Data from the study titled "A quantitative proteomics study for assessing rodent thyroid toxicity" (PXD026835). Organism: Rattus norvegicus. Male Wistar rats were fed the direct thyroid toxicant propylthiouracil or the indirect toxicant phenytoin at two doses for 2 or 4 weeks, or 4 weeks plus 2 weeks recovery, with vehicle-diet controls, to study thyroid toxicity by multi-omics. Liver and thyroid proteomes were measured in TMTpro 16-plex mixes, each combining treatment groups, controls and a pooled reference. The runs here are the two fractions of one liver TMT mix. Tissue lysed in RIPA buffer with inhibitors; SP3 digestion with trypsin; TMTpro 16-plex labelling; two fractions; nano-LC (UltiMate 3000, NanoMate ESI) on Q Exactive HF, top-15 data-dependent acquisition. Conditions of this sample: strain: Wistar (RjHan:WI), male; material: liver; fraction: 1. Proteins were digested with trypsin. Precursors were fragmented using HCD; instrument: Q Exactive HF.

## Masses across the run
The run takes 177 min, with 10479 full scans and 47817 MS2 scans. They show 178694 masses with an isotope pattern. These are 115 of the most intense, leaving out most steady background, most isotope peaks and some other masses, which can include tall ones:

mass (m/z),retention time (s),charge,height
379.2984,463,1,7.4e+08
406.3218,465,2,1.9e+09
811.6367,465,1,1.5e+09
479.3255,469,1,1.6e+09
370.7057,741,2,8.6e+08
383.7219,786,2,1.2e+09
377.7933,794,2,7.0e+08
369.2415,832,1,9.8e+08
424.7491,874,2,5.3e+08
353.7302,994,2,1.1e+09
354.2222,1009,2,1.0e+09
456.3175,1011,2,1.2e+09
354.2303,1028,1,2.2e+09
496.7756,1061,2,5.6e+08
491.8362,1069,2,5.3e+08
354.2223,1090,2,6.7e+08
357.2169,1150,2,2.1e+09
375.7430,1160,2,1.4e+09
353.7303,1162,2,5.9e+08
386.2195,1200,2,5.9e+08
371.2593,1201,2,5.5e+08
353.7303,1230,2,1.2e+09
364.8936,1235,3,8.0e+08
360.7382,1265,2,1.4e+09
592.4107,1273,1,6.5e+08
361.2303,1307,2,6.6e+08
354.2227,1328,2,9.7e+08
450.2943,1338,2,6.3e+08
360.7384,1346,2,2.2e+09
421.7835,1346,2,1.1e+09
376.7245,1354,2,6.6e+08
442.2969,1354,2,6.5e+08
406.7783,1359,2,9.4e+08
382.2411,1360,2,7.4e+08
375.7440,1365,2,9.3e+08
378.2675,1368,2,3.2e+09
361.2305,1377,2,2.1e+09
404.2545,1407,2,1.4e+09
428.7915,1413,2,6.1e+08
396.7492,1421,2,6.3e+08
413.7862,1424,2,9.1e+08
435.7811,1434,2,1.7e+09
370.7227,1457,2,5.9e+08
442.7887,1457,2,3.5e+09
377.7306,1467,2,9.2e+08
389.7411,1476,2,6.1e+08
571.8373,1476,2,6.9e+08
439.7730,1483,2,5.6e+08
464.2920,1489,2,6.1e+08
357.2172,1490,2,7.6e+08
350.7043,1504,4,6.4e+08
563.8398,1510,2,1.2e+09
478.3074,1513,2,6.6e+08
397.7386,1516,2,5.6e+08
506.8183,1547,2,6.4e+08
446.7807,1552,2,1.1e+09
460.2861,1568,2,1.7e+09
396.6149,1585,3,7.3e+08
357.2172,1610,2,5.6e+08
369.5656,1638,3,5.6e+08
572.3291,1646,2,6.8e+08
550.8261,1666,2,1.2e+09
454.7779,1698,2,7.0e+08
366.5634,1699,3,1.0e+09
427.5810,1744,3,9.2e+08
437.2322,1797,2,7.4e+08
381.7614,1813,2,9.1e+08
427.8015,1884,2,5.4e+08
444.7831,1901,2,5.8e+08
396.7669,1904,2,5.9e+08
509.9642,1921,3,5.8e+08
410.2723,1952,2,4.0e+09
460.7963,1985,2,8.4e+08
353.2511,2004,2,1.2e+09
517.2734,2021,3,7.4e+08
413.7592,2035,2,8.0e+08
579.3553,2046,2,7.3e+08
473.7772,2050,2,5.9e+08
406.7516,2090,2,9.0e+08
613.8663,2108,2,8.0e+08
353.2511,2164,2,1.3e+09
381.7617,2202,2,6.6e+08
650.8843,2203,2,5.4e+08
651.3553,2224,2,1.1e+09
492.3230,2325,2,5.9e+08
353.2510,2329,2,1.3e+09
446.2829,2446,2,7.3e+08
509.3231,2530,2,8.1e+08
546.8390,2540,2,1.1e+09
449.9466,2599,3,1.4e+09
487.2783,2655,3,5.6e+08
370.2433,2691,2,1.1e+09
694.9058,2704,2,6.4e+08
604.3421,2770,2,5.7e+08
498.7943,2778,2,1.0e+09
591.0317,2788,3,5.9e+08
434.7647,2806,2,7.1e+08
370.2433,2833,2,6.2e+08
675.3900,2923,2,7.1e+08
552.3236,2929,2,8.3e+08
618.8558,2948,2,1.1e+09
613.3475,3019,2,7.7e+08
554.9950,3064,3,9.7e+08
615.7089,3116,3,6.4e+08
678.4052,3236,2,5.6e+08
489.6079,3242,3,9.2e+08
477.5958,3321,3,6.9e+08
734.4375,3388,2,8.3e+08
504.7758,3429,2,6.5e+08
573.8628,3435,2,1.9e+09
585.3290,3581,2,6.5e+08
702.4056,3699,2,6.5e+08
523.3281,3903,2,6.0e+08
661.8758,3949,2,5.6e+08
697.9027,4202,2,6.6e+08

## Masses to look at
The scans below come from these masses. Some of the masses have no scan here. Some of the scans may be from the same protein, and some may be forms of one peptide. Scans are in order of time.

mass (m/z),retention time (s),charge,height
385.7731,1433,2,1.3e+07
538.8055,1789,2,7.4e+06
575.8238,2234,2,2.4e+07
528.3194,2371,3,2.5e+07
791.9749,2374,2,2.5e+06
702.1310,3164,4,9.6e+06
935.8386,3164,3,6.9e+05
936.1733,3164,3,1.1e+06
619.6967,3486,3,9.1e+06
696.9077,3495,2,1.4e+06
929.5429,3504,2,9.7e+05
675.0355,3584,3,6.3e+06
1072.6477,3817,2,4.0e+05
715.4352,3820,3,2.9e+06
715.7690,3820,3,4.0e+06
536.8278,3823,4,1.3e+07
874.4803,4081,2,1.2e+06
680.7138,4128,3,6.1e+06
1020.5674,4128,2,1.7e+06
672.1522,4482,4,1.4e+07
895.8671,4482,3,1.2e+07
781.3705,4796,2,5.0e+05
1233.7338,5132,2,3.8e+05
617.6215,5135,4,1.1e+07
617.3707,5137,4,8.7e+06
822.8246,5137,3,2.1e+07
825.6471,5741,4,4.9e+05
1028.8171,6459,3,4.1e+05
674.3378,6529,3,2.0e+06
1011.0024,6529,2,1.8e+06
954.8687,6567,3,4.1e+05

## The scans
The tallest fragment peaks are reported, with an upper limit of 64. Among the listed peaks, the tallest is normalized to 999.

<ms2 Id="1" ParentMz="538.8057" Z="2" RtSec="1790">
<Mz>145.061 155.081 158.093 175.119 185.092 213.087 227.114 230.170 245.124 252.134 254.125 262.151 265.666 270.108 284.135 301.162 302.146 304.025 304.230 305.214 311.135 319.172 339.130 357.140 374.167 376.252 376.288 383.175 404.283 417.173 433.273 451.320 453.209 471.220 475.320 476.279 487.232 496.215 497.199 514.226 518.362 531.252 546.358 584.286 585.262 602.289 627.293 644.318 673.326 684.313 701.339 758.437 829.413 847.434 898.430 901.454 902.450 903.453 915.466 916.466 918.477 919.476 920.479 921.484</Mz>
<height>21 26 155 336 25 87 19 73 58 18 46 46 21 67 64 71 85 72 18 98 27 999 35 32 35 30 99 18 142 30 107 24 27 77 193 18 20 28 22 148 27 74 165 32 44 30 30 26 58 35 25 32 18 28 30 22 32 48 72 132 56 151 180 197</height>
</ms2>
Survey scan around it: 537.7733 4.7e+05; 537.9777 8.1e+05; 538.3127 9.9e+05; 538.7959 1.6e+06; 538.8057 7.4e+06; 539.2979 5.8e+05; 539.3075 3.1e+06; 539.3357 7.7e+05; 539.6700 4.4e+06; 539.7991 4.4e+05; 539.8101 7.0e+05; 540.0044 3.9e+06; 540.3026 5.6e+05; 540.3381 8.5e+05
Top hit: [+304.2071]-VAAPDGSR
Conf.: 99%
Assigned peaks:
| m/z | ion |
|---|---|
| 175.119 | y1 |
| 262.151 | y2 |
| 319.172 | y3 |
| 531.252 | y5 |
| 602.289 | y6 |
| 673.326 | y7 |
| 404.283 | b1 |
| 475.320 | b2 |
| 546.358 | b3 |
| 758.437 | b5 |
| 158.093 | y1-17 |
| 245.124 | y2-17 |
| 301.162 | y3-18 |
| 302.146 | y3-17 |
| 417.173 | y4-17 |
| 514.226 | y5-17 |
| 585.262 | y6-17 |
| 376.288 | a1 |
| 518.362 | a3 |
| 145.061 | GS internal |
| 185.092 | PD-28 internal |
| 213.087 | PD internal |
| 270.108 | PDG internal |
| 357.140 | PDGS internal |
| 305.214 | intact tag |

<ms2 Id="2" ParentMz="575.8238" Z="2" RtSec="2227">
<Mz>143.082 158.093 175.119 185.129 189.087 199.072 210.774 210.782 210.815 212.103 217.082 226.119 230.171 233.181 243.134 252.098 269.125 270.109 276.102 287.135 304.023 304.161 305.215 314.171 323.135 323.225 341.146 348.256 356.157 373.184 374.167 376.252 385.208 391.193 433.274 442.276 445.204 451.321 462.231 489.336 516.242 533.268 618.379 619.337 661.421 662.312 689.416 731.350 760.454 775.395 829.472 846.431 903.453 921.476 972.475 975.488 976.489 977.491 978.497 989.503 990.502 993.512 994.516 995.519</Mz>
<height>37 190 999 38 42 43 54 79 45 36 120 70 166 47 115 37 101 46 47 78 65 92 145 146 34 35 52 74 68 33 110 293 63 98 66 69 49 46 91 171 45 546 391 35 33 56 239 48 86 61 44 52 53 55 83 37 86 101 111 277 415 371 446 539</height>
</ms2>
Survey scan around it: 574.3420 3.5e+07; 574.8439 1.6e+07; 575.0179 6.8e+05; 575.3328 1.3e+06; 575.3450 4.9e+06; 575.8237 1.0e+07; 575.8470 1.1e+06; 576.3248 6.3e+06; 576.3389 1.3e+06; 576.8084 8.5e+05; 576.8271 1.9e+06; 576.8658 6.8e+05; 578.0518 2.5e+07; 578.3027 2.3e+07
Top hit: [+304.2071]-ALEAASER
Conf.: 99%
Assigned peaks:
| m/z | ion |
|---|---|
| 175.119 | y1 |
| 304.161 | y2 |
| 391.193 | y3 |
| 462.231 | y4 |
| 533.268 | y5 |
| 662.312 | y6 |
| 775.395 | y7 |
| 376.252 | b1 |
| 489.336 | b2 |
| 618.379 | b3 |
| 689.416 | b4 |
| 760.454 | b5 |
| 158.093 | y1-17 |
| 287.135 | y2-17 |
| 373.184 | y3-18 |
| 374.167 | y3-17 |
| 445.204 | y4-17 |
| 516.242 | y5-17 |
| 829.472 | b6-18 |
| 348.256 | a1 |
| 661.421 | a4 |
| 143.082 | AA internal |
| 189.087 | SE-28 internal |
| 199.072 | SE-18 internal |
| 217.082 | SE internal |
| 243.134 | LE internal |
| 314.171 | LEA internal |
| 385.208 | LEAA internal |
| 305.215 | intact tag |

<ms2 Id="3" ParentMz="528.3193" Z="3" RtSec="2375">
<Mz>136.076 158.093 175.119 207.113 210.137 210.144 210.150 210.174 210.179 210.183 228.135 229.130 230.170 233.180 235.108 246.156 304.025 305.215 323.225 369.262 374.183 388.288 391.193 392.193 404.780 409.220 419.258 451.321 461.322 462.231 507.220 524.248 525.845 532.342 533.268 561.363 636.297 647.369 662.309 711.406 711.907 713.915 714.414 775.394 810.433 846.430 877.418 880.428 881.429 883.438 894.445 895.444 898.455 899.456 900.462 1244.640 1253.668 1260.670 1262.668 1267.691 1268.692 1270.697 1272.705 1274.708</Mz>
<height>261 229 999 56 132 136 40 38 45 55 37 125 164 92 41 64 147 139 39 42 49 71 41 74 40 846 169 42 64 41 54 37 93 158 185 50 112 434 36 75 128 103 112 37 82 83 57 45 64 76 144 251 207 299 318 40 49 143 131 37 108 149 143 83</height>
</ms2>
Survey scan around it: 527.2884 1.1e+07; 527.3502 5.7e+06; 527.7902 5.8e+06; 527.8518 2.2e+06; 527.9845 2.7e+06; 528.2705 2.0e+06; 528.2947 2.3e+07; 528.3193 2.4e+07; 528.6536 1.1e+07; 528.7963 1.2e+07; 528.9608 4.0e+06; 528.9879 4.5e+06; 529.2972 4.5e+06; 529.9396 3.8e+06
Against scan 2, the neutral mass is about 432.30 Da heavier. The peaks in common include that scan's y1, y3, y4, y5, y6 and y7.
Top hit: [+304.2071]-K[+304.2071]ALEAASER
Conf.: 99%
Assigned peaks:
| m/z | ion |
|---|---|
| 175.119 | y1 |
| 391.193 | y3 |
| 462.231 | y4 |
| 533.268 | y5 |
| 662.309 | y6 |
| 775.394 | y7 |
| 846.430 | y8 |
| 369.262 | b1^2 |
| 404.780 | b2^2 |
| 461.322 | b3^2 |
| 525.845 | b4^2 |
| 561.363 | b5^2 |
| 158.093 | y1-17 |
| 305.215 | intact tag |

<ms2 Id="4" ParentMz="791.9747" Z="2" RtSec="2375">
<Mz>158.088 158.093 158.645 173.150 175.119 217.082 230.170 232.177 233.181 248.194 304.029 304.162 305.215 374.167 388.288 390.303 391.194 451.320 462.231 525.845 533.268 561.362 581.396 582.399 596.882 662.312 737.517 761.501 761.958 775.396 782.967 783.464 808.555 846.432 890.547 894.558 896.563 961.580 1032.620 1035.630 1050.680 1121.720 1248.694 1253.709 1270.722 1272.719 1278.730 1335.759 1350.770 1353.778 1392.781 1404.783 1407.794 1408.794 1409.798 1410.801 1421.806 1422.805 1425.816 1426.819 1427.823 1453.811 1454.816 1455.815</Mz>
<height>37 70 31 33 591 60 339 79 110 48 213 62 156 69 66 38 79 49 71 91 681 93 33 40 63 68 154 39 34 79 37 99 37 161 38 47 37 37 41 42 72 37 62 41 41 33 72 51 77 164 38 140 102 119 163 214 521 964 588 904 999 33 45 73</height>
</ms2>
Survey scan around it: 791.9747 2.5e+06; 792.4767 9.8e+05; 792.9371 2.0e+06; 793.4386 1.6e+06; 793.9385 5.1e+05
The same neutral mass as scan 3, at another charge and at about the same time. Shared peaks include that scan's b5^2, y1, y3, y4, y5, y6, y7 and y8.
Top hit: [+304.2071]-K[+304.2071]ALEAASER
Conf.: 99%
Assigned peaks:
| m/z | ion |
|---|---|
| 175.119 | y1 |
| 304.162 | y2 |
| 391.194 | y3 |
| 462.231 | y4 |
| 533.268 | y5 |
| 662.312 | y6 |
| 775.396 | y7 |
| 846.432 | y8 |
| 737.517 | b1 |
| 808.555 | b2 |
| 1050.680 | b4 |
| 525.845 | b4^2 |
| 1121.720 | b5 |
| 561.362 | b5^2 |
| 596.882 | b6^2 |
| 158.093 | y1-17 |
| 374.167 | y3-17 |
| 782.967 | parent-18^2 |
| 783.464 | parent-17^2 |
| 305.215 | intact tag |

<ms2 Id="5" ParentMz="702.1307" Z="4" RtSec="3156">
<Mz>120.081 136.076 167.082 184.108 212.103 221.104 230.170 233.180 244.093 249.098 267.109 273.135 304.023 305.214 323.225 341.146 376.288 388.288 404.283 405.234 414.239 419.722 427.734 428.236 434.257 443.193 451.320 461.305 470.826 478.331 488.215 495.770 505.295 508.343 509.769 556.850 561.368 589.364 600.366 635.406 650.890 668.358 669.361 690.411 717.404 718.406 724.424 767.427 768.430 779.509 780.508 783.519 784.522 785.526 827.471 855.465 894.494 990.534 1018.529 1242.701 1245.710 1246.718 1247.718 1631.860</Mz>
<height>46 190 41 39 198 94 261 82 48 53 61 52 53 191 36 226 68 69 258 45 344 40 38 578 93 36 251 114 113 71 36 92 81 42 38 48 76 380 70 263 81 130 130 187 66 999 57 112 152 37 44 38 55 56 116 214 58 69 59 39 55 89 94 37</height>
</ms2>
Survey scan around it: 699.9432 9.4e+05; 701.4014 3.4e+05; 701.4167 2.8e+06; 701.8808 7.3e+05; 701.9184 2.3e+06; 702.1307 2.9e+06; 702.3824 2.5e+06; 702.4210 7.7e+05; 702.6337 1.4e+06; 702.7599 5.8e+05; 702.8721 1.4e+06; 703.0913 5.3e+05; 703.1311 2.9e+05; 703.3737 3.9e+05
Top hit: [+304.2071]-VGQEHYPNEFTSGDGK[+304.2071]K[+304.2071]
Conf.: 99%
Assigned peaks:
| m/z | ion |
|---|---|
| 451.320 | y1 |
| 470.826 | y3^2 |
| 556.850 | y5^2 |
| 600.366 | y6^2 |
| 650.890 | y7^2 |
| 724.424 | y8^2 |
| 894.494 | y11^2 |
| 404.283 | b1 |
| 461.305 | b2 |
| 589.364 | b3 |
| 718.406 | b4 |
| 855.465 | b5 |
| 428.236 | b5^2 |
| 1018.529 | b6 |
| 509.769 | b6^2 |
| 419.722 | b5-17^2 |
| 376.288 | a1 |
| 561.368 | a3 |
| 690.411 | a4 |
| 827.471 | a5 |
| 990.534 | a6 |
| 184.108 | PN-28 internal |
| 212.103 | PN internal |
| 244.093 | NE internal |
| 249.098 | EH-18 internal |
| 267.109 | EH internal |
| 341.146 | PNE internal |
| 488.215 | PNEF internal |
| 120.081 | imm. F |
| 136.076 | imm. Y |
| 305.214 | intact tag |

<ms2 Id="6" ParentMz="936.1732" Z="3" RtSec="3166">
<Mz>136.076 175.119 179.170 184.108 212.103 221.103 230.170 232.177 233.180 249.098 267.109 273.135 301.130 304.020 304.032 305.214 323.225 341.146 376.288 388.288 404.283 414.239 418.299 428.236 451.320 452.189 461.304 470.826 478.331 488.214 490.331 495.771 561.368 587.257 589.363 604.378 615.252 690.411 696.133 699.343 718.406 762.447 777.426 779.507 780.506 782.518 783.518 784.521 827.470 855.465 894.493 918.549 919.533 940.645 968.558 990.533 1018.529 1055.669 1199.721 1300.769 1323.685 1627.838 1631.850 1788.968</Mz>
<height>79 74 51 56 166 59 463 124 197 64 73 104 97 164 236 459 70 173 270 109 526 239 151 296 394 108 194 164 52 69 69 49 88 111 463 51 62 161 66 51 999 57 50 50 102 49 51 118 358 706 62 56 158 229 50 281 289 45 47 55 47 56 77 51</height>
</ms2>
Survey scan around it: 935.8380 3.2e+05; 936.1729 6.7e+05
Top hit: [+304.2071]-VGQEHYPNEFTSGDGK[+304.2071]K[+304.2071] with an M+1 precursor
Conf.: 99%
Assigned peaks:
| m/z | ion |
|---|---|
| 451.320 | y1 |
| 940.645 | y3 |
| 470.826 | y3^2 |
| 1055.669 | y4 |
| 1199.721 | y6 |
| 1300.769 | y7 |
| 894.493 | y11^2 |
| 404.283 | b1 |
| 461.304 | b2 |
| 589.363 | b3 |
| 718.406 | b4 |
| 855.465 | b5 |
| 428.236 | b5^2 |
| 1018.529 | b6 |
| 376.288 | a1 |
| 561.368 | a3 |
| 690.411 | a4 |
| 827.470 | a5 |
| 990.533 | a6 |
| 184.108 | PN-28 internal |
| 212.103 | PN internal |
| 249.098 | EH-18 internal |
| 267.109 | EH internal |
| 273.135 | HY-28 internal |
| 301.130 | HY internal |
| 341.146 | PNE internal |
| 452.189 | GQEH internal |
| 488.214 | PNEF internal |
| 490.331 | GK[+304.2071] internal |
| 136.076 | imm. Y |
| 305.214 | intact tag |

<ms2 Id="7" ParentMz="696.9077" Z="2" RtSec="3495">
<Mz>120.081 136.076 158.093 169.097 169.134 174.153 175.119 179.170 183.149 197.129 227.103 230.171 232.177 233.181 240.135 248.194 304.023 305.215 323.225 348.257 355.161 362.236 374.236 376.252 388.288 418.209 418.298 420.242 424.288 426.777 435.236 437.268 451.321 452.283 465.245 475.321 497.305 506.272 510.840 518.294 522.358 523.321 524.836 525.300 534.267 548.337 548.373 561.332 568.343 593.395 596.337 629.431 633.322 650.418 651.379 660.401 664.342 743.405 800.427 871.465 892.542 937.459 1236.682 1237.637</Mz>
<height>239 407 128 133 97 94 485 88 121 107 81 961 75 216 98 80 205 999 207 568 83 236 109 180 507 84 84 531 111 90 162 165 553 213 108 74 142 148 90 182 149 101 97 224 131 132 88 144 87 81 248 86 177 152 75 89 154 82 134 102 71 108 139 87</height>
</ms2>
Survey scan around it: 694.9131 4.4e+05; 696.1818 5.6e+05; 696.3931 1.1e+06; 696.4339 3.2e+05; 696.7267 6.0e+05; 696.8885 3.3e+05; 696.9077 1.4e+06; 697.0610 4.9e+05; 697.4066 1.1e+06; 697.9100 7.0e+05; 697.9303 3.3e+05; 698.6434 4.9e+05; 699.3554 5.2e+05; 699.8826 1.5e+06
Top hit: [+304.2071]-GYAFGAAK[+304.2071]
Conf.: 99%
Assigned peaks:
| m/z | ion |
|---|---|
| 451.321 | y1 |
| 522.358 | y2 |
| 593.395 | y3 |
| 650.418 | y4 |
| 362.236 | b1 |
| 525.300 | b2 |
| 596.337 | b3 |
| 743.405 | b4 |
| 800.427 | b5 |
| 871.465 | b6 |
| 497.305 | a2 |
| 568.343 | a3 |
| 120.081 | imm. F |
| 136.076 | imm. Y |
| 305.215 | intact tag |

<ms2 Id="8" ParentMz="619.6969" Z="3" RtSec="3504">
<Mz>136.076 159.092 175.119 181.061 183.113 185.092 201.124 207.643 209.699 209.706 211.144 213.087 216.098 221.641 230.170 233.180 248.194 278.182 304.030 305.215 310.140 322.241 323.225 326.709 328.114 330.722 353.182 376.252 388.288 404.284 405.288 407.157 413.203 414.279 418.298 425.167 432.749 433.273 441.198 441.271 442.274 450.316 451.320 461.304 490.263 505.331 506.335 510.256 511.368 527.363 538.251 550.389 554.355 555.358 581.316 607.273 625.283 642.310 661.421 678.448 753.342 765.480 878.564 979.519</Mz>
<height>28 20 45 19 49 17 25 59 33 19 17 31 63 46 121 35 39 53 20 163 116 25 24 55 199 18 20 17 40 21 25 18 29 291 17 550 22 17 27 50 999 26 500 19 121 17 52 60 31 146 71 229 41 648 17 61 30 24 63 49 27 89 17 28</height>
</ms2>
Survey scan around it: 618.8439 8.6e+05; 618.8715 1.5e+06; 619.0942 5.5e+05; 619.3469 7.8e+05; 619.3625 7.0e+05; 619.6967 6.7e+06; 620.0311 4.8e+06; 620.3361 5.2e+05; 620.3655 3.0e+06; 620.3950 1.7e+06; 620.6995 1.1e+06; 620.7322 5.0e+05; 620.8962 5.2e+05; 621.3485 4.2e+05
Top hit: [+304.2071]-HLPPDDLSQVK[+304.2071]
Conf.: 99%
Assigned peaks:
| m/z | ion |
|---|---|
| 451.320 | y1 |
| 550.389 | y2 |
| 678.448 | y3 |
| 765.480 | y4 |
| 878.564 | y5 |
| 442.274 | b1 |
| 221.641 | b1^2 |
| 555.358 | b2 |
| 278.182 | b2^2 |
| 326.709 | b3^2 |
| 432.749 | b5^2 |
| 979.519 | b6 |
| 490.263 | b6^2 |
| 661.421 | y3-17 |
| 581.316 | b8-18^2 |
| 414.279 | a1 |
| 527.363 | a2 |
| 183.113 | LS-18 internal |
| 185.092 | PD-28 internal |
| 201.124 | LS internal |
| 211.144 | LP internal |
| 213.087 | PD internal |
| 216.098 | SQ internal |
| 310.140 | PPD internal |
| 328.114 | PDD internal |
| 425.167 | PPDD internal |
| 441.198 | PDDL internal |
| 538.251 | PPDDL internal |
| 625.283 | PPDDLS internal |
| 305.215 | intact tag |

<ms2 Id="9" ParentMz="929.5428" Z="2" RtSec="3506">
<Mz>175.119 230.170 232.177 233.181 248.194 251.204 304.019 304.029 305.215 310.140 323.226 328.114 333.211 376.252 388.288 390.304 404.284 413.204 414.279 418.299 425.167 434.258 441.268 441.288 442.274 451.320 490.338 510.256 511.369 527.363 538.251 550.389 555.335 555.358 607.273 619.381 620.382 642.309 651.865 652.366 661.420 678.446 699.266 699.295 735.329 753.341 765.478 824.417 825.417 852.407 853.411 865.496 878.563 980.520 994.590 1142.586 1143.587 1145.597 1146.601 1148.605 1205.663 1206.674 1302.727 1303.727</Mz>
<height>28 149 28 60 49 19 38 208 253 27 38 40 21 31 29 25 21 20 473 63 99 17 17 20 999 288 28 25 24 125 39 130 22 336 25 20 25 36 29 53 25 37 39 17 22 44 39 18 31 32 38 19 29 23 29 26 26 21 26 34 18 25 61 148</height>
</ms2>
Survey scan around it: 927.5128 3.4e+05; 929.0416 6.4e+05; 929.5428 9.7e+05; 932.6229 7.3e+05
Top hit: [+304.2071]-HLPPDDLSQVK[+304.2071] with an M+1 precursor
Conf.: 99%
Assigned peaks:
| m/z | ion |
|---|---|
| 451.320 | y1 |
| 550.389 | y2 |
| 678.446 | y3 |
| 765.478 | y4 |
| 878.563 | y5 |
| 1205.663 | y8 |
| 1302.727 | y9 |
| 651.865 | y9^2 |
| 442.274 | b1 |
| 555.358 | b2 |
| 661.420 | y3-17 |
| 414.279 | a1 |
| 527.363 | a2 |
| 310.140 | PPD internal |
| 328.114 | PDD internal |
| 425.167 | PPDD internal |
| 538.251 | PPDDL internal |
| 305.215 | intact tag |
| 652.366 | y9^2 M+1 |
| 1206.674 | y8 M+1 |
| 1303.727 | y9 M+1 |

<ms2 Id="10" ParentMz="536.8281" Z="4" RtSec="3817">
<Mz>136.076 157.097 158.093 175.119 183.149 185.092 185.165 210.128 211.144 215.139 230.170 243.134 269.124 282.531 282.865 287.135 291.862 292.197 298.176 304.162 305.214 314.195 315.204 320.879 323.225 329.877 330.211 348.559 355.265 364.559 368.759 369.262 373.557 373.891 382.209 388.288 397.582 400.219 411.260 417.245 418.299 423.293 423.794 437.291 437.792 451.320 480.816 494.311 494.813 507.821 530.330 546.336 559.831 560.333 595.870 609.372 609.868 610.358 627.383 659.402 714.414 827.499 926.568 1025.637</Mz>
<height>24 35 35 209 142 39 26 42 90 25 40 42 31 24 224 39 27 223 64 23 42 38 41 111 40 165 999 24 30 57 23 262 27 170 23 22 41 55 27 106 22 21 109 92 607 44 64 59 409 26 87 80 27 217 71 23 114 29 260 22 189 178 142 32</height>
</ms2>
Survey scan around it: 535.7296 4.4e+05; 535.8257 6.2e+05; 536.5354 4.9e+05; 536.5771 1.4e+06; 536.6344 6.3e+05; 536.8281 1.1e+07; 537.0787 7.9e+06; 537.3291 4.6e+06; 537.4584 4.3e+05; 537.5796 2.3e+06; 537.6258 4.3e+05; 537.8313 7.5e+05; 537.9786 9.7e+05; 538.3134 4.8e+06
Top hit: [+304.2071]-K[+304.2071]HNMVVISPILER
Conf.: 99%
Assigned peaks:
| m/z | ion |
|---|---|
| 175.119 | y1 |
| 304.162 | y2 |
| 417.245 | y3 |
| 530.330 | y4 |
| 627.383 | y5 |
| 314.195 | y5^2 |
| 714.414 | y6 |
| 827.499 | y7 |
| 926.568 | y8 |
| 1025.637 | y9 |
| 369.262 | b1^2 |
| 437.792 | b2^2 |
| 292.197 | b2^3 |
| 494.813 | b3^2 |
| 330.211 | b3^3 |
| 560.333 | b4^2 |
| 373.891 | b4^3 |
| 609.868 | b5^2 |
| 659.402 | b6^2 |
| 158.093 | y1-17 |
| 287.135 | y2-17 |
| 400.219 | y3-17 |
| 609.372 | y5-18 |
| 610.358 | y5-17 |
| 157.097 | SP-28 internal |
| 183.149 | PI-28 internal |
| 185.092 | SP internal |
| 211.144 | PI internal |
| 215.139 | LE-28 internal |
| 243.134 | LE internal |
| 298.176 | ISP internal |
| 411.260 | ISPI internal |
| 305.214 | intact tag |

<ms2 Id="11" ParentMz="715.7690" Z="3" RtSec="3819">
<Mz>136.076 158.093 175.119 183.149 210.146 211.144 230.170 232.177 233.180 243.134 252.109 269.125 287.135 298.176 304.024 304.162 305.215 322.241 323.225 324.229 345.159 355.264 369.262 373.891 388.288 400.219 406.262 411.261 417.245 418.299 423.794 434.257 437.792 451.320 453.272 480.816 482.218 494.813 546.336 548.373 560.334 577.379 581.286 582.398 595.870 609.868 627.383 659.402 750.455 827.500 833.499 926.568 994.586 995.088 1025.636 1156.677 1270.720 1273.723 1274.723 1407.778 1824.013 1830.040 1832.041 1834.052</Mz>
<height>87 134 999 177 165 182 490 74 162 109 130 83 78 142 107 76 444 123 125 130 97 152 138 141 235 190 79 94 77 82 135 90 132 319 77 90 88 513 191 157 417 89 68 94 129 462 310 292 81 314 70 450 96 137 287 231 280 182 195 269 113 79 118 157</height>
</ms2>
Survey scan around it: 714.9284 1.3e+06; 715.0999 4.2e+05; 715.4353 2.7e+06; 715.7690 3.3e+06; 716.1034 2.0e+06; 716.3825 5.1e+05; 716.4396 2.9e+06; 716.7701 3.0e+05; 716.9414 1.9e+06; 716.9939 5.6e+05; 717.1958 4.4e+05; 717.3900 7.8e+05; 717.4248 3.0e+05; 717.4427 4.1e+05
Top hit: [+304.2071]-K[+304.2071]HNMVVISPILER with an M+1 precursor
Conf.: 99%
Assigned peaks:
| m/z | ion |
|---|---|
| 175.119 | y1 |
| 304.162 | y2 |
| 417.245 | y3 |
| 627.383 | y5 |
| 827.500 | y7 |
| 926.568 | y8 |
| 1025.636 | y9 |
| 1156.677 | y10 |
| 1270.720 | y11 |
| 1407.778 | y12 |
| 369.262 | b1^2 |
| 437.792 | b2^2 |
| 494.813 | b3^2 |
| 560.334 | b4^2 |
| 609.868 | b5^2 |
| 659.402 | b6^2 |
| 158.093 | y1-17 |
| 287.135 | y2-17 |
| 400.219 | y3-17 |
| 750.455 | b8-18^2 |
| 183.149 | PI-28 internal |
| 211.144 | PI internal |
| 243.134 | LE internal |
| 252.109 | HN internal |
| 298.176 | ISP internal |
| 324.229 | PIL internal |
| 345.159 | NMV internal |
| 411.261 | ISPI internal |
| 453.272 | PILE internal |
| 482.218 | HNMV internal |
| 305.215 | intact tag |

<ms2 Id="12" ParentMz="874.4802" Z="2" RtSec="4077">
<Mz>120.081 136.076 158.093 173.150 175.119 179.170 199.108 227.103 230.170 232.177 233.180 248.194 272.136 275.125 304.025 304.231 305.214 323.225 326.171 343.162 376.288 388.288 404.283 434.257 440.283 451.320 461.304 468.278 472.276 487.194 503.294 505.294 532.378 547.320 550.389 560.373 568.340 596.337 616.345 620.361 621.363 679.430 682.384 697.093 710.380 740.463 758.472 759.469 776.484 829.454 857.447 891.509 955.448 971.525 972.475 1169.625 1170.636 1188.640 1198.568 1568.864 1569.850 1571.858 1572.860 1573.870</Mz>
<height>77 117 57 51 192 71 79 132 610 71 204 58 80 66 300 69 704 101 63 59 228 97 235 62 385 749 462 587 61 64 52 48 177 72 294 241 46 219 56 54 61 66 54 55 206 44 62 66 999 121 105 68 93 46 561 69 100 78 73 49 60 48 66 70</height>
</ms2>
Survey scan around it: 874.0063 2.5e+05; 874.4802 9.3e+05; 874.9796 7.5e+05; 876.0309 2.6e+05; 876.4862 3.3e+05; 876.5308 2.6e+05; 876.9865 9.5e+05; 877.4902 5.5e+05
Top hit: [+304.2071]-YQNFDPEVK[+304.2071]
Conf.: 99%
Assigned peaks:
| m/z | ion |
|---|---|
| 451.320 | y1 |
| 550.389 | y2 |
| 679.430 | y3 |
| 776.484 | y4 |
| 891.509 | y5 |
| 468.278 | b1 |
| 596.337 | b2 |
| 710.380 | b3 |
| 857.447 | b4 |
| 972.475 | b5 |
| 1198.568 | b7 |
| 532.378 | y2-18 |
| 758.472 | y4-18 |
| 955.448 | b5-17 |
| 440.283 | a1 |
| 568.340 | a2 |
| 682.384 | a3 |
| 829.454 | a4 |
| 199.108 | PE-28 internal |
| 227.103 | PE internal |
| 326.171 | PEV internal |
| 120.081 | imm. F |
| 136.076 | imm. Y |
| 305.214 | intact tag |

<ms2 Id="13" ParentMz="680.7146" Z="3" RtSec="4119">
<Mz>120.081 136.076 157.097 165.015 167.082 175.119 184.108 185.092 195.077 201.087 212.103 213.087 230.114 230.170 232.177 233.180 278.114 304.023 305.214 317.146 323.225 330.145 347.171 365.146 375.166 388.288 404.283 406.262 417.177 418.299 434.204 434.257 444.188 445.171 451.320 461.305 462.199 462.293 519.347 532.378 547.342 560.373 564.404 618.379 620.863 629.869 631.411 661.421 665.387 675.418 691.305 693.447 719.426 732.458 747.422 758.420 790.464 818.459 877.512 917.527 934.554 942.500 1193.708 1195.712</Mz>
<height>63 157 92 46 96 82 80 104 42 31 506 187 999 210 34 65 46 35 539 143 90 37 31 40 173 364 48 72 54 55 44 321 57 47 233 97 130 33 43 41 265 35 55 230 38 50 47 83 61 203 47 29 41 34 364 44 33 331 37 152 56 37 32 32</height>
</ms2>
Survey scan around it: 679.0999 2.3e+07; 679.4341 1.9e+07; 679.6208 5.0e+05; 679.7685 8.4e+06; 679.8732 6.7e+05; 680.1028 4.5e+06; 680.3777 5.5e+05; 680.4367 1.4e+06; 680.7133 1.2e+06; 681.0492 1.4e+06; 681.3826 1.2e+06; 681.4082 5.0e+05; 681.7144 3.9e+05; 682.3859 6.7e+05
Top hit: [+304.2071]-ELAEAVK[+304.2071]PNYSPN
Conf.: 99%
Assigned peaks:
| m/z | ion |
|---|---|
| 230.114 | y2 |
| 317.146 | y3 |
| 691.305 | y6 |
| 434.257 | b1 |
| 547.342 | b2 |
| 618.379 | b3 |
| 747.422 | b4 |
| 818.459 | b5 |
| 917.527 | b6 |
| 675.418 | b7^2 |
| 212.103 | y2-18 |
| 213.087 | y2-17 |
| 462.199 | y4-18 |
| 406.262 | a1 |
| 519.347 | a2 |
| 719.426 | a4 |
| 790.464 | a5 |
| 157.097 | SP-28 internal |
| 167.082 | SP-18 internal |
| 185.092 | SP internal |
| 201.087 | AE internal |
| 278.114 | NY internal |
| 365.146 | NYS internal |
| 375.166 | PNY internal |
| 532.378 | VK[+304.2071] internal |
| 732.458 | EAVK[+304.2071] internal |
| 136.076 | imm. Y |
| 305.214 | intact tag |

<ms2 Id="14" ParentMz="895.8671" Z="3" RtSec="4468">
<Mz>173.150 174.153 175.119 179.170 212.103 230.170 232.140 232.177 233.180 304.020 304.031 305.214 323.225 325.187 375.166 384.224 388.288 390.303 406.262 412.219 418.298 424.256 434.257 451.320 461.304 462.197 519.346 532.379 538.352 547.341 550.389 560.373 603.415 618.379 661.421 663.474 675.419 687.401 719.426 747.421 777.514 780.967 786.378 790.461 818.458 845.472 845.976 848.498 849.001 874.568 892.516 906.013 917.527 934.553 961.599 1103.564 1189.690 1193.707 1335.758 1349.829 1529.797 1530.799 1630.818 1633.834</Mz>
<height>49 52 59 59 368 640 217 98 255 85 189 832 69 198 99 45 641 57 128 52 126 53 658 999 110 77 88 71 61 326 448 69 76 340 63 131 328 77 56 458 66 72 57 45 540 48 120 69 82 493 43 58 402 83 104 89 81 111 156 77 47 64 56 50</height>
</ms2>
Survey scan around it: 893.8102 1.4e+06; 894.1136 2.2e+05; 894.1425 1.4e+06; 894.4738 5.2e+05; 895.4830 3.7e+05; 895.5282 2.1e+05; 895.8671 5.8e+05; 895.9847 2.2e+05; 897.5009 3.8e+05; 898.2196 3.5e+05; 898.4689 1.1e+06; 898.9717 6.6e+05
Top hit: [+304.2071]-ELAEAVK[+304.2071]PNYSPNIVK[+304.2071] with an M+1 precursor
Conf.: 99%
Assigned peaks:
| m/z | ion |
|---|---|
| 451.320 | y1 |
| 550.389 | y2 |
| 663.474 | y3 |
| 777.514 | y4 |
| 874.568 | y5 |
| 961.599 | y6 |
| 1335.758 | y9 |
| 434.257 | b1 |
| 547.341 | b2 |
| 618.379 | b3 |
| 747.421 | b4 |
| 818.458 | b5 |
| 917.527 | b6 |
| 1349.829 | b7 |
| 675.419 | b7^2 |
| 780.967 | b9^2 |
| 906.013 | b11^2 |
| 532.379 | y2-18 |
| 406.262 | a1 |
| 519.346 | a2 |
| 719.426 | a4 |
| 790.461 | a5 |
| 212.103 | PN internal |
| 325.187 | PNI internal |
| 375.166 | PNY internal |
| 412.219 | SPNI internal |
| 424.256 | PNIV internal |
| 462.197 | PNYS internal |
| 603.415 | AVK[+304.2071] internal |
| 305.214 | intact tag |

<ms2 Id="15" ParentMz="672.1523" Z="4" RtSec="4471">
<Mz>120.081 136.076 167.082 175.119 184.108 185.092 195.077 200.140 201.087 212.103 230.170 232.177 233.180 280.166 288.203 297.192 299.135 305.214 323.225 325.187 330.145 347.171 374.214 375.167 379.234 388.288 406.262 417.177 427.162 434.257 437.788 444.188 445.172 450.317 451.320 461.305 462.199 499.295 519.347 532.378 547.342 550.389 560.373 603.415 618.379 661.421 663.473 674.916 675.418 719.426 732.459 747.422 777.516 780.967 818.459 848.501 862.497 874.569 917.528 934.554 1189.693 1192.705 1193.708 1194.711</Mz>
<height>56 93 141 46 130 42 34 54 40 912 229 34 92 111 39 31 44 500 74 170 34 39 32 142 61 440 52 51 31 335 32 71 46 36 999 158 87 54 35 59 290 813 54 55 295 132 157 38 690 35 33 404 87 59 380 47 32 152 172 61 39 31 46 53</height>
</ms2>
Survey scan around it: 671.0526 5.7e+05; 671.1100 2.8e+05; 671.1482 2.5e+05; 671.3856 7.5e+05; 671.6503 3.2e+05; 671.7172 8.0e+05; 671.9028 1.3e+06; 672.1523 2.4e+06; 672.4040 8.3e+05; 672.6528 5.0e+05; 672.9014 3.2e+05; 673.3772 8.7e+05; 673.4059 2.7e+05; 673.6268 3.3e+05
Top hit: [+304.2071]-ELAEAVK[+304.2071]PNYSPNIVK[+304.2071] with an M+1 precursor
Conf.: 99%
Assigned peaks:
| m/z | ion |
|---|---|
| 451.320 | y1 |
| 550.389 | y2 |
| 663.473 | y3 |
| 777.516 | y4 |
| 874.569 | y5 |
| 437.788 | y5^2 |
| 434.257 | b1 |
| 547.342 | b2 |
| 618.379 | b3 |
| 747.422 | b4 |
| 818.459 | b5 |
| 917.528 | b6 |
| 675.418 | b7^2 |
| 780.967 | b9^2 |
| 862.497 | b10^2 |
| 532.378 | y2-18 |
| 406.262 | a1 |
| 519.347 | a2 |
| 719.426 | a4 |
| 167.082 | SP-18 internal |
| 184.108 | PN-28 internal |
| 185.092 | SP internal |
| 201.087 | AE internal |
| 212.103 | PN internal |
| 299.135 | SPN internal |
| 325.187 | PNI internal |
| 375.167 | PNY internal |
| 462.199 | PNYS internal |
| 603.415 | AVK[+304.2071] internal |
| 732.459 | EAVK[+304.2071] internal |
| 136.076 | imm. Y |
| 305.214 | intact tag |

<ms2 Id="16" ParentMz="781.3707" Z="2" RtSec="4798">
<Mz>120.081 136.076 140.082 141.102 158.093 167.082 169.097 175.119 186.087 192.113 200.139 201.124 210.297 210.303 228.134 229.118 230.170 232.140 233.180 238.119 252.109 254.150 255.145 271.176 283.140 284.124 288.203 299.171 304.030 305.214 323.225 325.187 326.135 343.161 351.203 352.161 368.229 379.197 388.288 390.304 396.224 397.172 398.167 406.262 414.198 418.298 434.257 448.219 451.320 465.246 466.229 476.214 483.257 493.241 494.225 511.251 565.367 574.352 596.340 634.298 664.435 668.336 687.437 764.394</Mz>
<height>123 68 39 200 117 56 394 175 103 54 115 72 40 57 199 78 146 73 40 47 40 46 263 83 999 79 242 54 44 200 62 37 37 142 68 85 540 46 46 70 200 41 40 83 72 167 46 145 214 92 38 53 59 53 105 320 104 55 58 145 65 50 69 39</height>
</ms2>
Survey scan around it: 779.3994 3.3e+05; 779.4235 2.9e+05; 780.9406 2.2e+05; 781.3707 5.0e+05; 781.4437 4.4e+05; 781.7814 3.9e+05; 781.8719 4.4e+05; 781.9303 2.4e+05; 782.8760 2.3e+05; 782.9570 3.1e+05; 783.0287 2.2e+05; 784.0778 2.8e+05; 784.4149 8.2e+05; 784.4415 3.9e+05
Top hit: [+304.2071]-ETFMDC[+57.0215]LEGR
Conf.: 50%
Assigned peaks:
| m/z | ion |
|---|---|
| 175.119 | y1 |
| 232.140 | y2 |
| 634.298 | y5 |
| 434.257 | b1 |
| 158.093 | y1-17 |
| 406.262 | a1 |
| 120.081 | imm. F |
| 305.214 | intact tag |

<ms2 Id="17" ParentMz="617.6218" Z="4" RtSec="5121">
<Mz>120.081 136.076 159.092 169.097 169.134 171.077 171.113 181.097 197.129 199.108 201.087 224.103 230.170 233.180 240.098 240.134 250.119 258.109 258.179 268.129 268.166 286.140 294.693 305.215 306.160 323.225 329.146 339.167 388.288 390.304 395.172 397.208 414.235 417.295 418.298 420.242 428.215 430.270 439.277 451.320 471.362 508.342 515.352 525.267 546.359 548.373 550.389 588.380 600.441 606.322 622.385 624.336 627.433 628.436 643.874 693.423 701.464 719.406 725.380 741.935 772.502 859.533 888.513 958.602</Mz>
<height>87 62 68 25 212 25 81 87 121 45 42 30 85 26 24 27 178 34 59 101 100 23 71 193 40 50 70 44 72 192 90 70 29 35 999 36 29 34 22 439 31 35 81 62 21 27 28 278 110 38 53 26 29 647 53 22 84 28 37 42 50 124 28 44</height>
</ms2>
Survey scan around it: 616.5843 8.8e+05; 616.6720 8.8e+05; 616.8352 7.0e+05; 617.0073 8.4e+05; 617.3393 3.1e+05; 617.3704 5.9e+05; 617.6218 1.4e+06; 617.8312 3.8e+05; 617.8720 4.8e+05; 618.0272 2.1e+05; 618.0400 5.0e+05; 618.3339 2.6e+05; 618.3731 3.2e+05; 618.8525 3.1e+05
Top hit: [+304.2071]-IPLPTSAPVAEQVSALHK[+304.2071] with an M+1 precursor
Conf.: 99%
Assigned peaks:
| m/z | ion |
|---|---|
| 451.320 | y1 |
| 588.380 | y2 |
| 294.693 | y2^2 |
| 701.464 | y3 |
| 772.502 | y4 |
| 859.533 | y5 |
| 430.270 | y5^2 |
| 958.602 | y6 |
| 643.874 | y9^2 |
| 741.935 | y11^2 |
| 418.298 | b1 |
| 515.352 | b2 |
| 628.436 | b3 |
| 390.304 | a1 |
| 600.441 | a3 |
| 169.097 | AP internal |
| 169.134 | PV-28 internal |
| 171.113 | VA internal |
| 181.097 | PT-18 internal |
| 197.129 | PV internal |
| 199.108 | PT internal |
| 201.087 | AE internal |
| 240.098 | EQ-18 internal |
| 258.109 | EQ internal |
| 268.129 | PTS-18 internal |
| 268.166 | APV internal |
| 286.140 | PTS internal |
| 329.146 | AEQ internal |
| 397.208 | PVAE internal |
| 428.215 | VAEQ internal |
| 525.267 | PVAEQ internal |
| 624.336 | PVAEQV internal |
| 305.215 | intact tag |

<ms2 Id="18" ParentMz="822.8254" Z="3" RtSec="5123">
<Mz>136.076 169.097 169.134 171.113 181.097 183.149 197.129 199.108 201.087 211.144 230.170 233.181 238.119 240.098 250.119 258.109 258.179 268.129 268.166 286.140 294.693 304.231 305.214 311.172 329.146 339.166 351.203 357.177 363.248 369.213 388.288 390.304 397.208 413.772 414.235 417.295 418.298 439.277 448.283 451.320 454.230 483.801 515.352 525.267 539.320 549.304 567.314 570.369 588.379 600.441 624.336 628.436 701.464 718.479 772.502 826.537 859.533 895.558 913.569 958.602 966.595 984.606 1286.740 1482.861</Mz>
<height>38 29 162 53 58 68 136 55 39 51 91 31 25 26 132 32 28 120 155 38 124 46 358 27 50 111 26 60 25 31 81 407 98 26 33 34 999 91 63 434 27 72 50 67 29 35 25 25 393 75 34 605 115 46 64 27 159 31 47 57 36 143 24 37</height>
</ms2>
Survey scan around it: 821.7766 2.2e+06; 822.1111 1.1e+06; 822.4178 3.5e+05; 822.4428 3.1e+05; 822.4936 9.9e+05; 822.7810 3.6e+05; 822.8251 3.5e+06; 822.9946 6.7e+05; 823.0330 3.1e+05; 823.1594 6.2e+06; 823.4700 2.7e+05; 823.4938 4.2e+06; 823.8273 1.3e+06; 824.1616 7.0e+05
Top hit: [+304.2071]-IPLPTSAPVAEQVSALHK[+304.2071]
Conf.: 99%
Assigned peaks:
| m/z | ion |
|---|---|
| 451.320 | y1 |
| 588.379 | y2 |
| 294.693 | y2^2 |
| 701.464 | y3 |
| 772.502 | y4 |
| 859.533 | y5 |
| 958.602 | y6 |
| 1286.740 | y9 |
| 1482.861 | y11 |
| 418.298 | b1 |
| 515.352 | b2 |
| 628.436 | b3 |
| 826.537 | b5 |
| 913.569 | b6 |
| 984.606 | b7 |
| 570.369 | y2-18 |
| 895.558 | b6-18 |
| 966.595 | b7-18 |
| 390.304 | a1 |
| 600.441 | a3 |
| 169.097 | AP internal |
| 169.134 | PV-28 internal |
| 171.113 | VA internal |
| 181.097 | PT-18 internal |
| 183.149 | PL-28 internal |
| 197.129 | PV internal |
| 199.108 | PT internal |
| 201.087 | AE internal |
| 211.144 | PL internal |
| 240.098 | EQ-18 internal |
| 258.109 | EQ internal |
| 268.129 | PTS-18 internal |
| 268.166 | APV internal |
| 286.140 | PTS internal |
| 329.146 | AEQ internal |
| 339.166 | EQV-18 internal |
| 357.177 | EQV internal |
| 397.208 | PVAE internal |
| 454.230 | PTSAP internal |
| 525.267 | PVAEQ internal |
| 567.314 | PLPTSA internal |
| 624.336 | PVAEQV internal |
| 305.214 | intact tag |

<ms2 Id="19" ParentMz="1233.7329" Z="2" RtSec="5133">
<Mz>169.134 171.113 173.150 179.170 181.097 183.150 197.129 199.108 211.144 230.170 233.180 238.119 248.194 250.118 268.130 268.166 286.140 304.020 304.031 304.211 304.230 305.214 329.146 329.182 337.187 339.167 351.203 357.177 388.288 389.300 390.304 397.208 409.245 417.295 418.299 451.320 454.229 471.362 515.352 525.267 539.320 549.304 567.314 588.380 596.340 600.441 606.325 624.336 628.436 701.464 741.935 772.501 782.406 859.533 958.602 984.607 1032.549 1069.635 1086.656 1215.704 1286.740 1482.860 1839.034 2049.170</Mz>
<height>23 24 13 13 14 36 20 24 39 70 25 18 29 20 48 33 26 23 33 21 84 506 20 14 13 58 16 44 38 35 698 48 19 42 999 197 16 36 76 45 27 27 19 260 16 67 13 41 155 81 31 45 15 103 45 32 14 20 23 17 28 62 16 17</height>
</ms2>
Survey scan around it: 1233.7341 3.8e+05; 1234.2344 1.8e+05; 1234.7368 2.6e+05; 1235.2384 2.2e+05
The same neutral mass as scan 18, in a different charge state and at about the same time. Shared peaks include that scan's y1, y2, y3, y4, y5, y6, y9 and y11.
Top hit: [+304.2071]-IPLPTSAPVAEQVSALHK[+304.2071]
Conf.: 99%
Assigned peaks:
| m/z | ion |
|---|---|
| 451.320 | y1 |
| 588.380 | y2 |
| 701.464 | y3 |
| 772.501 | y4 |
| 859.533 | y5 |
| 958.602 | y6 |
| 1086.656 | y7 |
| 1215.704 | y8 |
| 1286.740 | y9 |
| 1482.860 | y11 |
| 741.935 | y11^2 |
| 1839.034 | y15 |
| 2049.170 | y17 |
| 418.299 | b1 |
| 515.352 | b2 |
| 628.436 | b3 |
| 984.607 | b7 |
| 1069.635 | y7-17 |
| 390.304 | a1 |
| 600.441 | a3 |
| 169.134 | PV-28 internal |
| 171.113 | VA internal |
| 181.097 | PT-18 internal |
| 183.150 | PL-28 internal |
| 197.129 | PV internal |
| 199.108 | PT internal |
| 211.144 | PL internal |
| 268.130 | PTS-18 internal |
| 268.166 | APV internal |
| 286.140 | PTS internal |
| 329.146 | AEQ internal |
| 339.167 | EQV-18 internal |
| 357.177 | EQV internal |
| 397.208 | PVAE internal |
| 409.245 | PLPT internal |
| 454.229 | PTSAP internal |
| 525.267 | PVAEQ internal |
| 567.314 | PLPTSA internal |
| 624.336 | PVAEQV internal |
| 305.214 | intact tag |

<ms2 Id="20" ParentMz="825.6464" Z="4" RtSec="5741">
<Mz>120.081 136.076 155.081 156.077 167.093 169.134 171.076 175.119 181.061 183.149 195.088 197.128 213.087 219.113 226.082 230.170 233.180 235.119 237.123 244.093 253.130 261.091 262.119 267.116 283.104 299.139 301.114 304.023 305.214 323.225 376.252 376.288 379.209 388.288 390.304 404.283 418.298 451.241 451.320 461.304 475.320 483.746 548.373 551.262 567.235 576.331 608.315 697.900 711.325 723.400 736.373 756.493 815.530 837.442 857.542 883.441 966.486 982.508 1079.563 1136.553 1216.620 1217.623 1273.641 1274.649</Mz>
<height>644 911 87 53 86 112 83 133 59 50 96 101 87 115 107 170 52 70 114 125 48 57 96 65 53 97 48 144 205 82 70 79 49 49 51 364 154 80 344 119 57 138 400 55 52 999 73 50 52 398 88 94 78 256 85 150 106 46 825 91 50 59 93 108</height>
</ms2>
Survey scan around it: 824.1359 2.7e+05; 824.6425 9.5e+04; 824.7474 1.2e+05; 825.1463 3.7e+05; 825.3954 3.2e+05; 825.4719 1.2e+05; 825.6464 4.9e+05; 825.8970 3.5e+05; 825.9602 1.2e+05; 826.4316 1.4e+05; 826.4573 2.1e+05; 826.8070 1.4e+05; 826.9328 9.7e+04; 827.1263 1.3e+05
Top hit: [+304.2071]-VGDFNESTYYMEGNLGHPVFQTQFGR with an M+2 precursor
Conf.: 98%
Assigned peaks:
| m/z | ion |
|---|---|
| 175.119 | y1 |
| 379.209 | y3 |
| 608.315 | y5 |
| 736.373 | y6 |
| 883.441 | y7 |
| 982.508 | y8 |
| 1079.563 | y9 |
| 1216.620 | y10 |
| 1273.641 | y11 |
| 404.283 | b1 |
| 461.304 | b2 |
| 576.331 | b3 |
| 723.400 | b4 |
| 837.442 | b5 |
| 966.486 | b6 |
| 1136.553 | b8-18 |
| 376.288 | a1 |
| 167.093 | GH-28 internal |
| 169.134 | PV-28 internal |
| 195.088 | GH internal |
| 197.128 | PV internal |
| 226.082 | NE-18 internal |
| 235.119 | HP internal |
| 244.093 | NE internal |
| 261.091 | ME internal |
| 262.119 | FN internal |
| 283.104 | EGN-18 internal |
| 301.114 | EGN internal |
| 120.081 | imm. F |
| 136.076 | imm. Y |
| 305.214 | intact tag |
| 1217.623 | y10 M+1 |
| 1274.649 | y11 M+1 |

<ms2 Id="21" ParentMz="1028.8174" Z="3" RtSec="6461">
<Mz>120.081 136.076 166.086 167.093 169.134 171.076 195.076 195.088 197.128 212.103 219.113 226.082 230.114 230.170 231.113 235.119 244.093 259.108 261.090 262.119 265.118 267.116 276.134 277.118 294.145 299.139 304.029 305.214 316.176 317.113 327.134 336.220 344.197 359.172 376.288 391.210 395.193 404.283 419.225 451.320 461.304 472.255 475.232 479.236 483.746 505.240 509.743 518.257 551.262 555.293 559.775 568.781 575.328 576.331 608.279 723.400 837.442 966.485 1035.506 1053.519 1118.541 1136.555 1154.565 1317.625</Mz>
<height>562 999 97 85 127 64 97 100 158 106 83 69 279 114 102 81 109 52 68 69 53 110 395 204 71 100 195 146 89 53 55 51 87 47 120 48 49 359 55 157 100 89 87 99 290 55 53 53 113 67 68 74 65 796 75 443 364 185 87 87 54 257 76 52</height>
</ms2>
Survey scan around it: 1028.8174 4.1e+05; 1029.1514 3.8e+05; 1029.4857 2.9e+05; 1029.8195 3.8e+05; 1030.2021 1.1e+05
Top hit: [+304.2071]-VGDFNESTYYMEGNLGHPVFQTQF
Conf.: 99%
Assigned peaks:
| m/z | ion |
|---|---|
| 166.086 | y1 |
| 294.145 | y2 |
| 395.193 | y3 |
| 404.283 | b1 |
| 461.304 | b2 |
| 576.331 | b3 |
| 723.400 | b4 |
| 837.442 | b5 |
| 966.485 | b6 |
| 1053.519 | b7 |
| 1154.565 | b8 |
| 1317.625 | b9 |
| 276.134 | y2-18 |
| 277.118 | y2-17 |
| 505.240 | y4-18 |
| 1035.506 | b7-18 |
| 1136.555 | b8-18 |
| 376.288 | a1 |
| 167.093 | GH-28 internal |
| 169.134 | PV-28 internal |
| 195.088 | GH internal |
| 197.128 | PV internal |
| 212.103 | QT-18 internal |
| 226.082 | NE-18 internal |
| 230.114 | QT internal |
| 235.119 | HP internal |
| 244.093 | NE internal |
| 261.090 | ME internal |
| 262.119 | FN internal |
| 265.118 | TY internal |
| 299.139 | YY-28 internal |
| 327.134 | YY internal |
| 344.197 | PVF internal |
| 391.210 | GHPV internal |
| 472.255 | PVFQ internal |
| 120.081 | imm. F |
| 136.076 | imm. Y |
| 305.214 | intact tag |

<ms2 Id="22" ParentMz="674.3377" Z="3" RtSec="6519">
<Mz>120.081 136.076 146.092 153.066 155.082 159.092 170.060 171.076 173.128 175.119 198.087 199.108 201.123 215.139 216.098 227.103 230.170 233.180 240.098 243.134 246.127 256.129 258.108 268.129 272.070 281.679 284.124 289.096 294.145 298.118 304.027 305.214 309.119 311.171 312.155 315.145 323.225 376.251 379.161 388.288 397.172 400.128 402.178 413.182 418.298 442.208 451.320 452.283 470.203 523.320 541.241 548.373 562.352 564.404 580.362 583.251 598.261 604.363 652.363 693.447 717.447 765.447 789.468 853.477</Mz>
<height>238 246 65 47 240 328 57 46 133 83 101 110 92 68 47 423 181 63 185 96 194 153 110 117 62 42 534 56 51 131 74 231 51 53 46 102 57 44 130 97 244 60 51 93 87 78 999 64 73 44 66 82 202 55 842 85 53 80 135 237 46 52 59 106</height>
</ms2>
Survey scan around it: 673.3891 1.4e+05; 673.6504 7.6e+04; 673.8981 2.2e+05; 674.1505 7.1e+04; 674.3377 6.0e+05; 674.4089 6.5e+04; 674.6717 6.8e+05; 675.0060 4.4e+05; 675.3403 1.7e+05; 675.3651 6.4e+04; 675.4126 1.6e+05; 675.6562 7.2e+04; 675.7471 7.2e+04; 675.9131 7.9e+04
Top hit: [+42.0106]-AGPEWQSLEQC[+57.0215]LEK[+304.2071]
Conf.: 99%
Assigned peaks:
| m/z | ion |
|---|---|
| 451.320 | y1 |
| 580.362 | y2 |
| 693.447 | y3 |
| 853.477 | y4 |
| 171.076 | b2 |
| 268.129 | b3 |
| 397.172 | b4 |
| 583.251 | b5 |
| 562.352 | y2-18 |
| 281.679 | y2-18^2 |
| 153.066 | b2-18 |
| 379.161 | b4-18 |
| 284.124 | GPE internal |
| 402.178 | WQS internal |
| 413.182 | PEW internal |
| 470.203 | GPEW internal |
| 541.241 | PEWQ internal |
| 159.092 | imm. W |
| 305.214 | intact tag |

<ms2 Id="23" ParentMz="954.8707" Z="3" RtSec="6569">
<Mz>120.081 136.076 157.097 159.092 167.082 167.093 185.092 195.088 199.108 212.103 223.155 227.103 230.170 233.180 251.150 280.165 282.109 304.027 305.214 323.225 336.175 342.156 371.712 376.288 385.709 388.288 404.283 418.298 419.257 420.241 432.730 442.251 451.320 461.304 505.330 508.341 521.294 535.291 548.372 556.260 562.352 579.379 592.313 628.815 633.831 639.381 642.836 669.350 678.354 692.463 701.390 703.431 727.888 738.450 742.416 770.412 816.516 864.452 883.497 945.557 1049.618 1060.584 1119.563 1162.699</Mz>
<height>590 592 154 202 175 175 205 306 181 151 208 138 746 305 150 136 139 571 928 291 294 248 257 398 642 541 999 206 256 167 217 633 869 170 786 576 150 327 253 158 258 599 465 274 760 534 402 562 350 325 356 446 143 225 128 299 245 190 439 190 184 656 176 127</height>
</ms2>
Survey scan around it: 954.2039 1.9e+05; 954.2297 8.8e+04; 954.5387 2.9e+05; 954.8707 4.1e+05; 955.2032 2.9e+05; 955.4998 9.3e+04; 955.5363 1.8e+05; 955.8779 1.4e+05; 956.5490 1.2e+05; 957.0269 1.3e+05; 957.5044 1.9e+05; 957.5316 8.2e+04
Top hit: [+304.2071]-DHGGVLWNTAVVISNSGLVMGK[+304.2071]
Conf.: 90%
Assigned peaks:
| m/z | ion |
|---|---|
| 451.320 | y1 |
| 508.341 | y2 |
| 639.381 | y3 |
| 738.450 | y4 |
| 420.241 | b1 |
| 336.175 | b4^2 |
| 770.412 | b5 |
| 385.709 | b5^2 |
| 883.497 | b6 |
| 442.251 | b6^2 |
| 535.291 | b7^2 |
| 592.313 | b8^2 |
| 642.836 | b9^2 |
| 678.354 | b10^2 |
| 727.888 | b11^2 |
| 633.831 | b9-18^2 |
| 669.350 | b10-18^2 |
| 742.416 | a5 |
| 159.092 | imm. W |
| 305.214 | intact tag |

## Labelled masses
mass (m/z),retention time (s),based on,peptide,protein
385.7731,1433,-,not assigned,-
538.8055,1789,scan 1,[+304.2071]-VAAPDGSR,Upb1
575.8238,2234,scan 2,[+304.2071]-ALEAASER,Upb1
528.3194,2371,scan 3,[+304.2071]-K[+304.2071]ALEAASER,Upb1
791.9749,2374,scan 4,[+304.2071]-K[+304.2071]ALEAASER,Upb1
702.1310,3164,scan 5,[+304.2071]-VGQEHYPNEFTSGDGK[+304.2071]K[+304.2071],Upb1
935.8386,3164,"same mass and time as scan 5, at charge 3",[+304.2071]-VGQEHYPNEFTSGDGK[+304.2071]K[+304.2071],Upb1
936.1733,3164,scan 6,[+304.2071]-VGQEHYPNEFTSGDGK[+304.2071]K[+304.2071] with an M+1 precursor,Upb1
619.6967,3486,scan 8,[+304.2071]-HLPPDDLSQVK[+304.2071],Upb1
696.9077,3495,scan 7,[+304.2071]-GYAFGAAK[+304.2071],Upb1
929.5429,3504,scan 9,[+304.2071]-HLPPDDLSQVK[+304.2071] with an M+1 precursor,Upb1
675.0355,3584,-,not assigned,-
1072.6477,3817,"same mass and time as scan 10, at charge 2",[+304.2071]-K[+304.2071]HNMVVISPILER,Upb1
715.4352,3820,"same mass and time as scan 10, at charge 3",[+304.2071]-K[+304.2071]HNMVVISPILER,Upb1
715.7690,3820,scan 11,[+304.2071]-K[+304.2071]HNMVVISPILER with an M+1 precursor,Upb1
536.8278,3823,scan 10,[+304.2071]-K[+304.2071]HNMVVISPILER,Upb1
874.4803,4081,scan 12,[+304.2071]-YQNFDPEVK[+304.2071],F2
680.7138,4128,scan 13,[+304.2071]-ELAEAVK[+304.2071]PNYSPN,Upb1
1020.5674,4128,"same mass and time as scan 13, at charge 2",[+304.2071]-ELAEAVK[+304.2071]PNYSPN,Upb1
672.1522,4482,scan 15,[+304.2071]-ELAEAVK[+304.2071]PNYSPNIVK[+304.2071] with an M+1 precursor,Upb1
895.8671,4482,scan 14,[+304.2071]-ELAEAVK[+304.2071]PNYSPNIVK[+304.2071] with an M+1 precursor,Upb1
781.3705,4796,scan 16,[+304.2071]-ETFMDC[+57.0215]LEGR (only a guess),"F2, if the peptide is right"
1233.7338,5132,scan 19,[+304.2071]-IPLPTSAPVAEQVSALHK[+304.2071],Upb1
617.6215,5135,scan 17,[+304.2071]-IPLPTSAPVAEQVSALHK[+304.2071] with an M+1 precursor,Upb1
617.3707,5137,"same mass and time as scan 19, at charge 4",[+304.2071]-IPLPTSAPVAEQVSALHK[+304.2071],Upb1
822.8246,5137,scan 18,[+304.2071]-IPLPTSAPVAEQVSALHK[+304.2071],Upb1
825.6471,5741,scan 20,[+304.2071]-VGDFNESTYYMEGNLGHPVFQTQFGR with an M+2 precursor,Upb1
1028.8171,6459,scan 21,[+304.2071]-VGDFNESTYYMEGNLGHPVFQTQF,Upb1
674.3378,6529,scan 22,[+42.0106]-AGPEWQSLEQC[+57.0215]LEK[+304.2071],Upb1
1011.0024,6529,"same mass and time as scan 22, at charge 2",[+42.0106]-AGPEWQSLEQC[+57.0215]LEK[+304.2071],Upb1
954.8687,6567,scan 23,[+304.2071]-DHGGVLWNTAVVISNSGLVMGK[+304.2071],Upb1

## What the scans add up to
- Scans 1, 2, 3, 4, 5, 6, 7, 8, 9, 10, 11, 13, 14, 15, 17, 18, 19, 20, 21, 22 and 23: 14 peptides of Beta-ureidopropionase (Upb1, Q03248). These scans cover residues 2-26, 42-50, 56-63, 81-98, 157-169, 172-193, 202-227, 289-305, 319-326 and 368-383 of its 393 residues.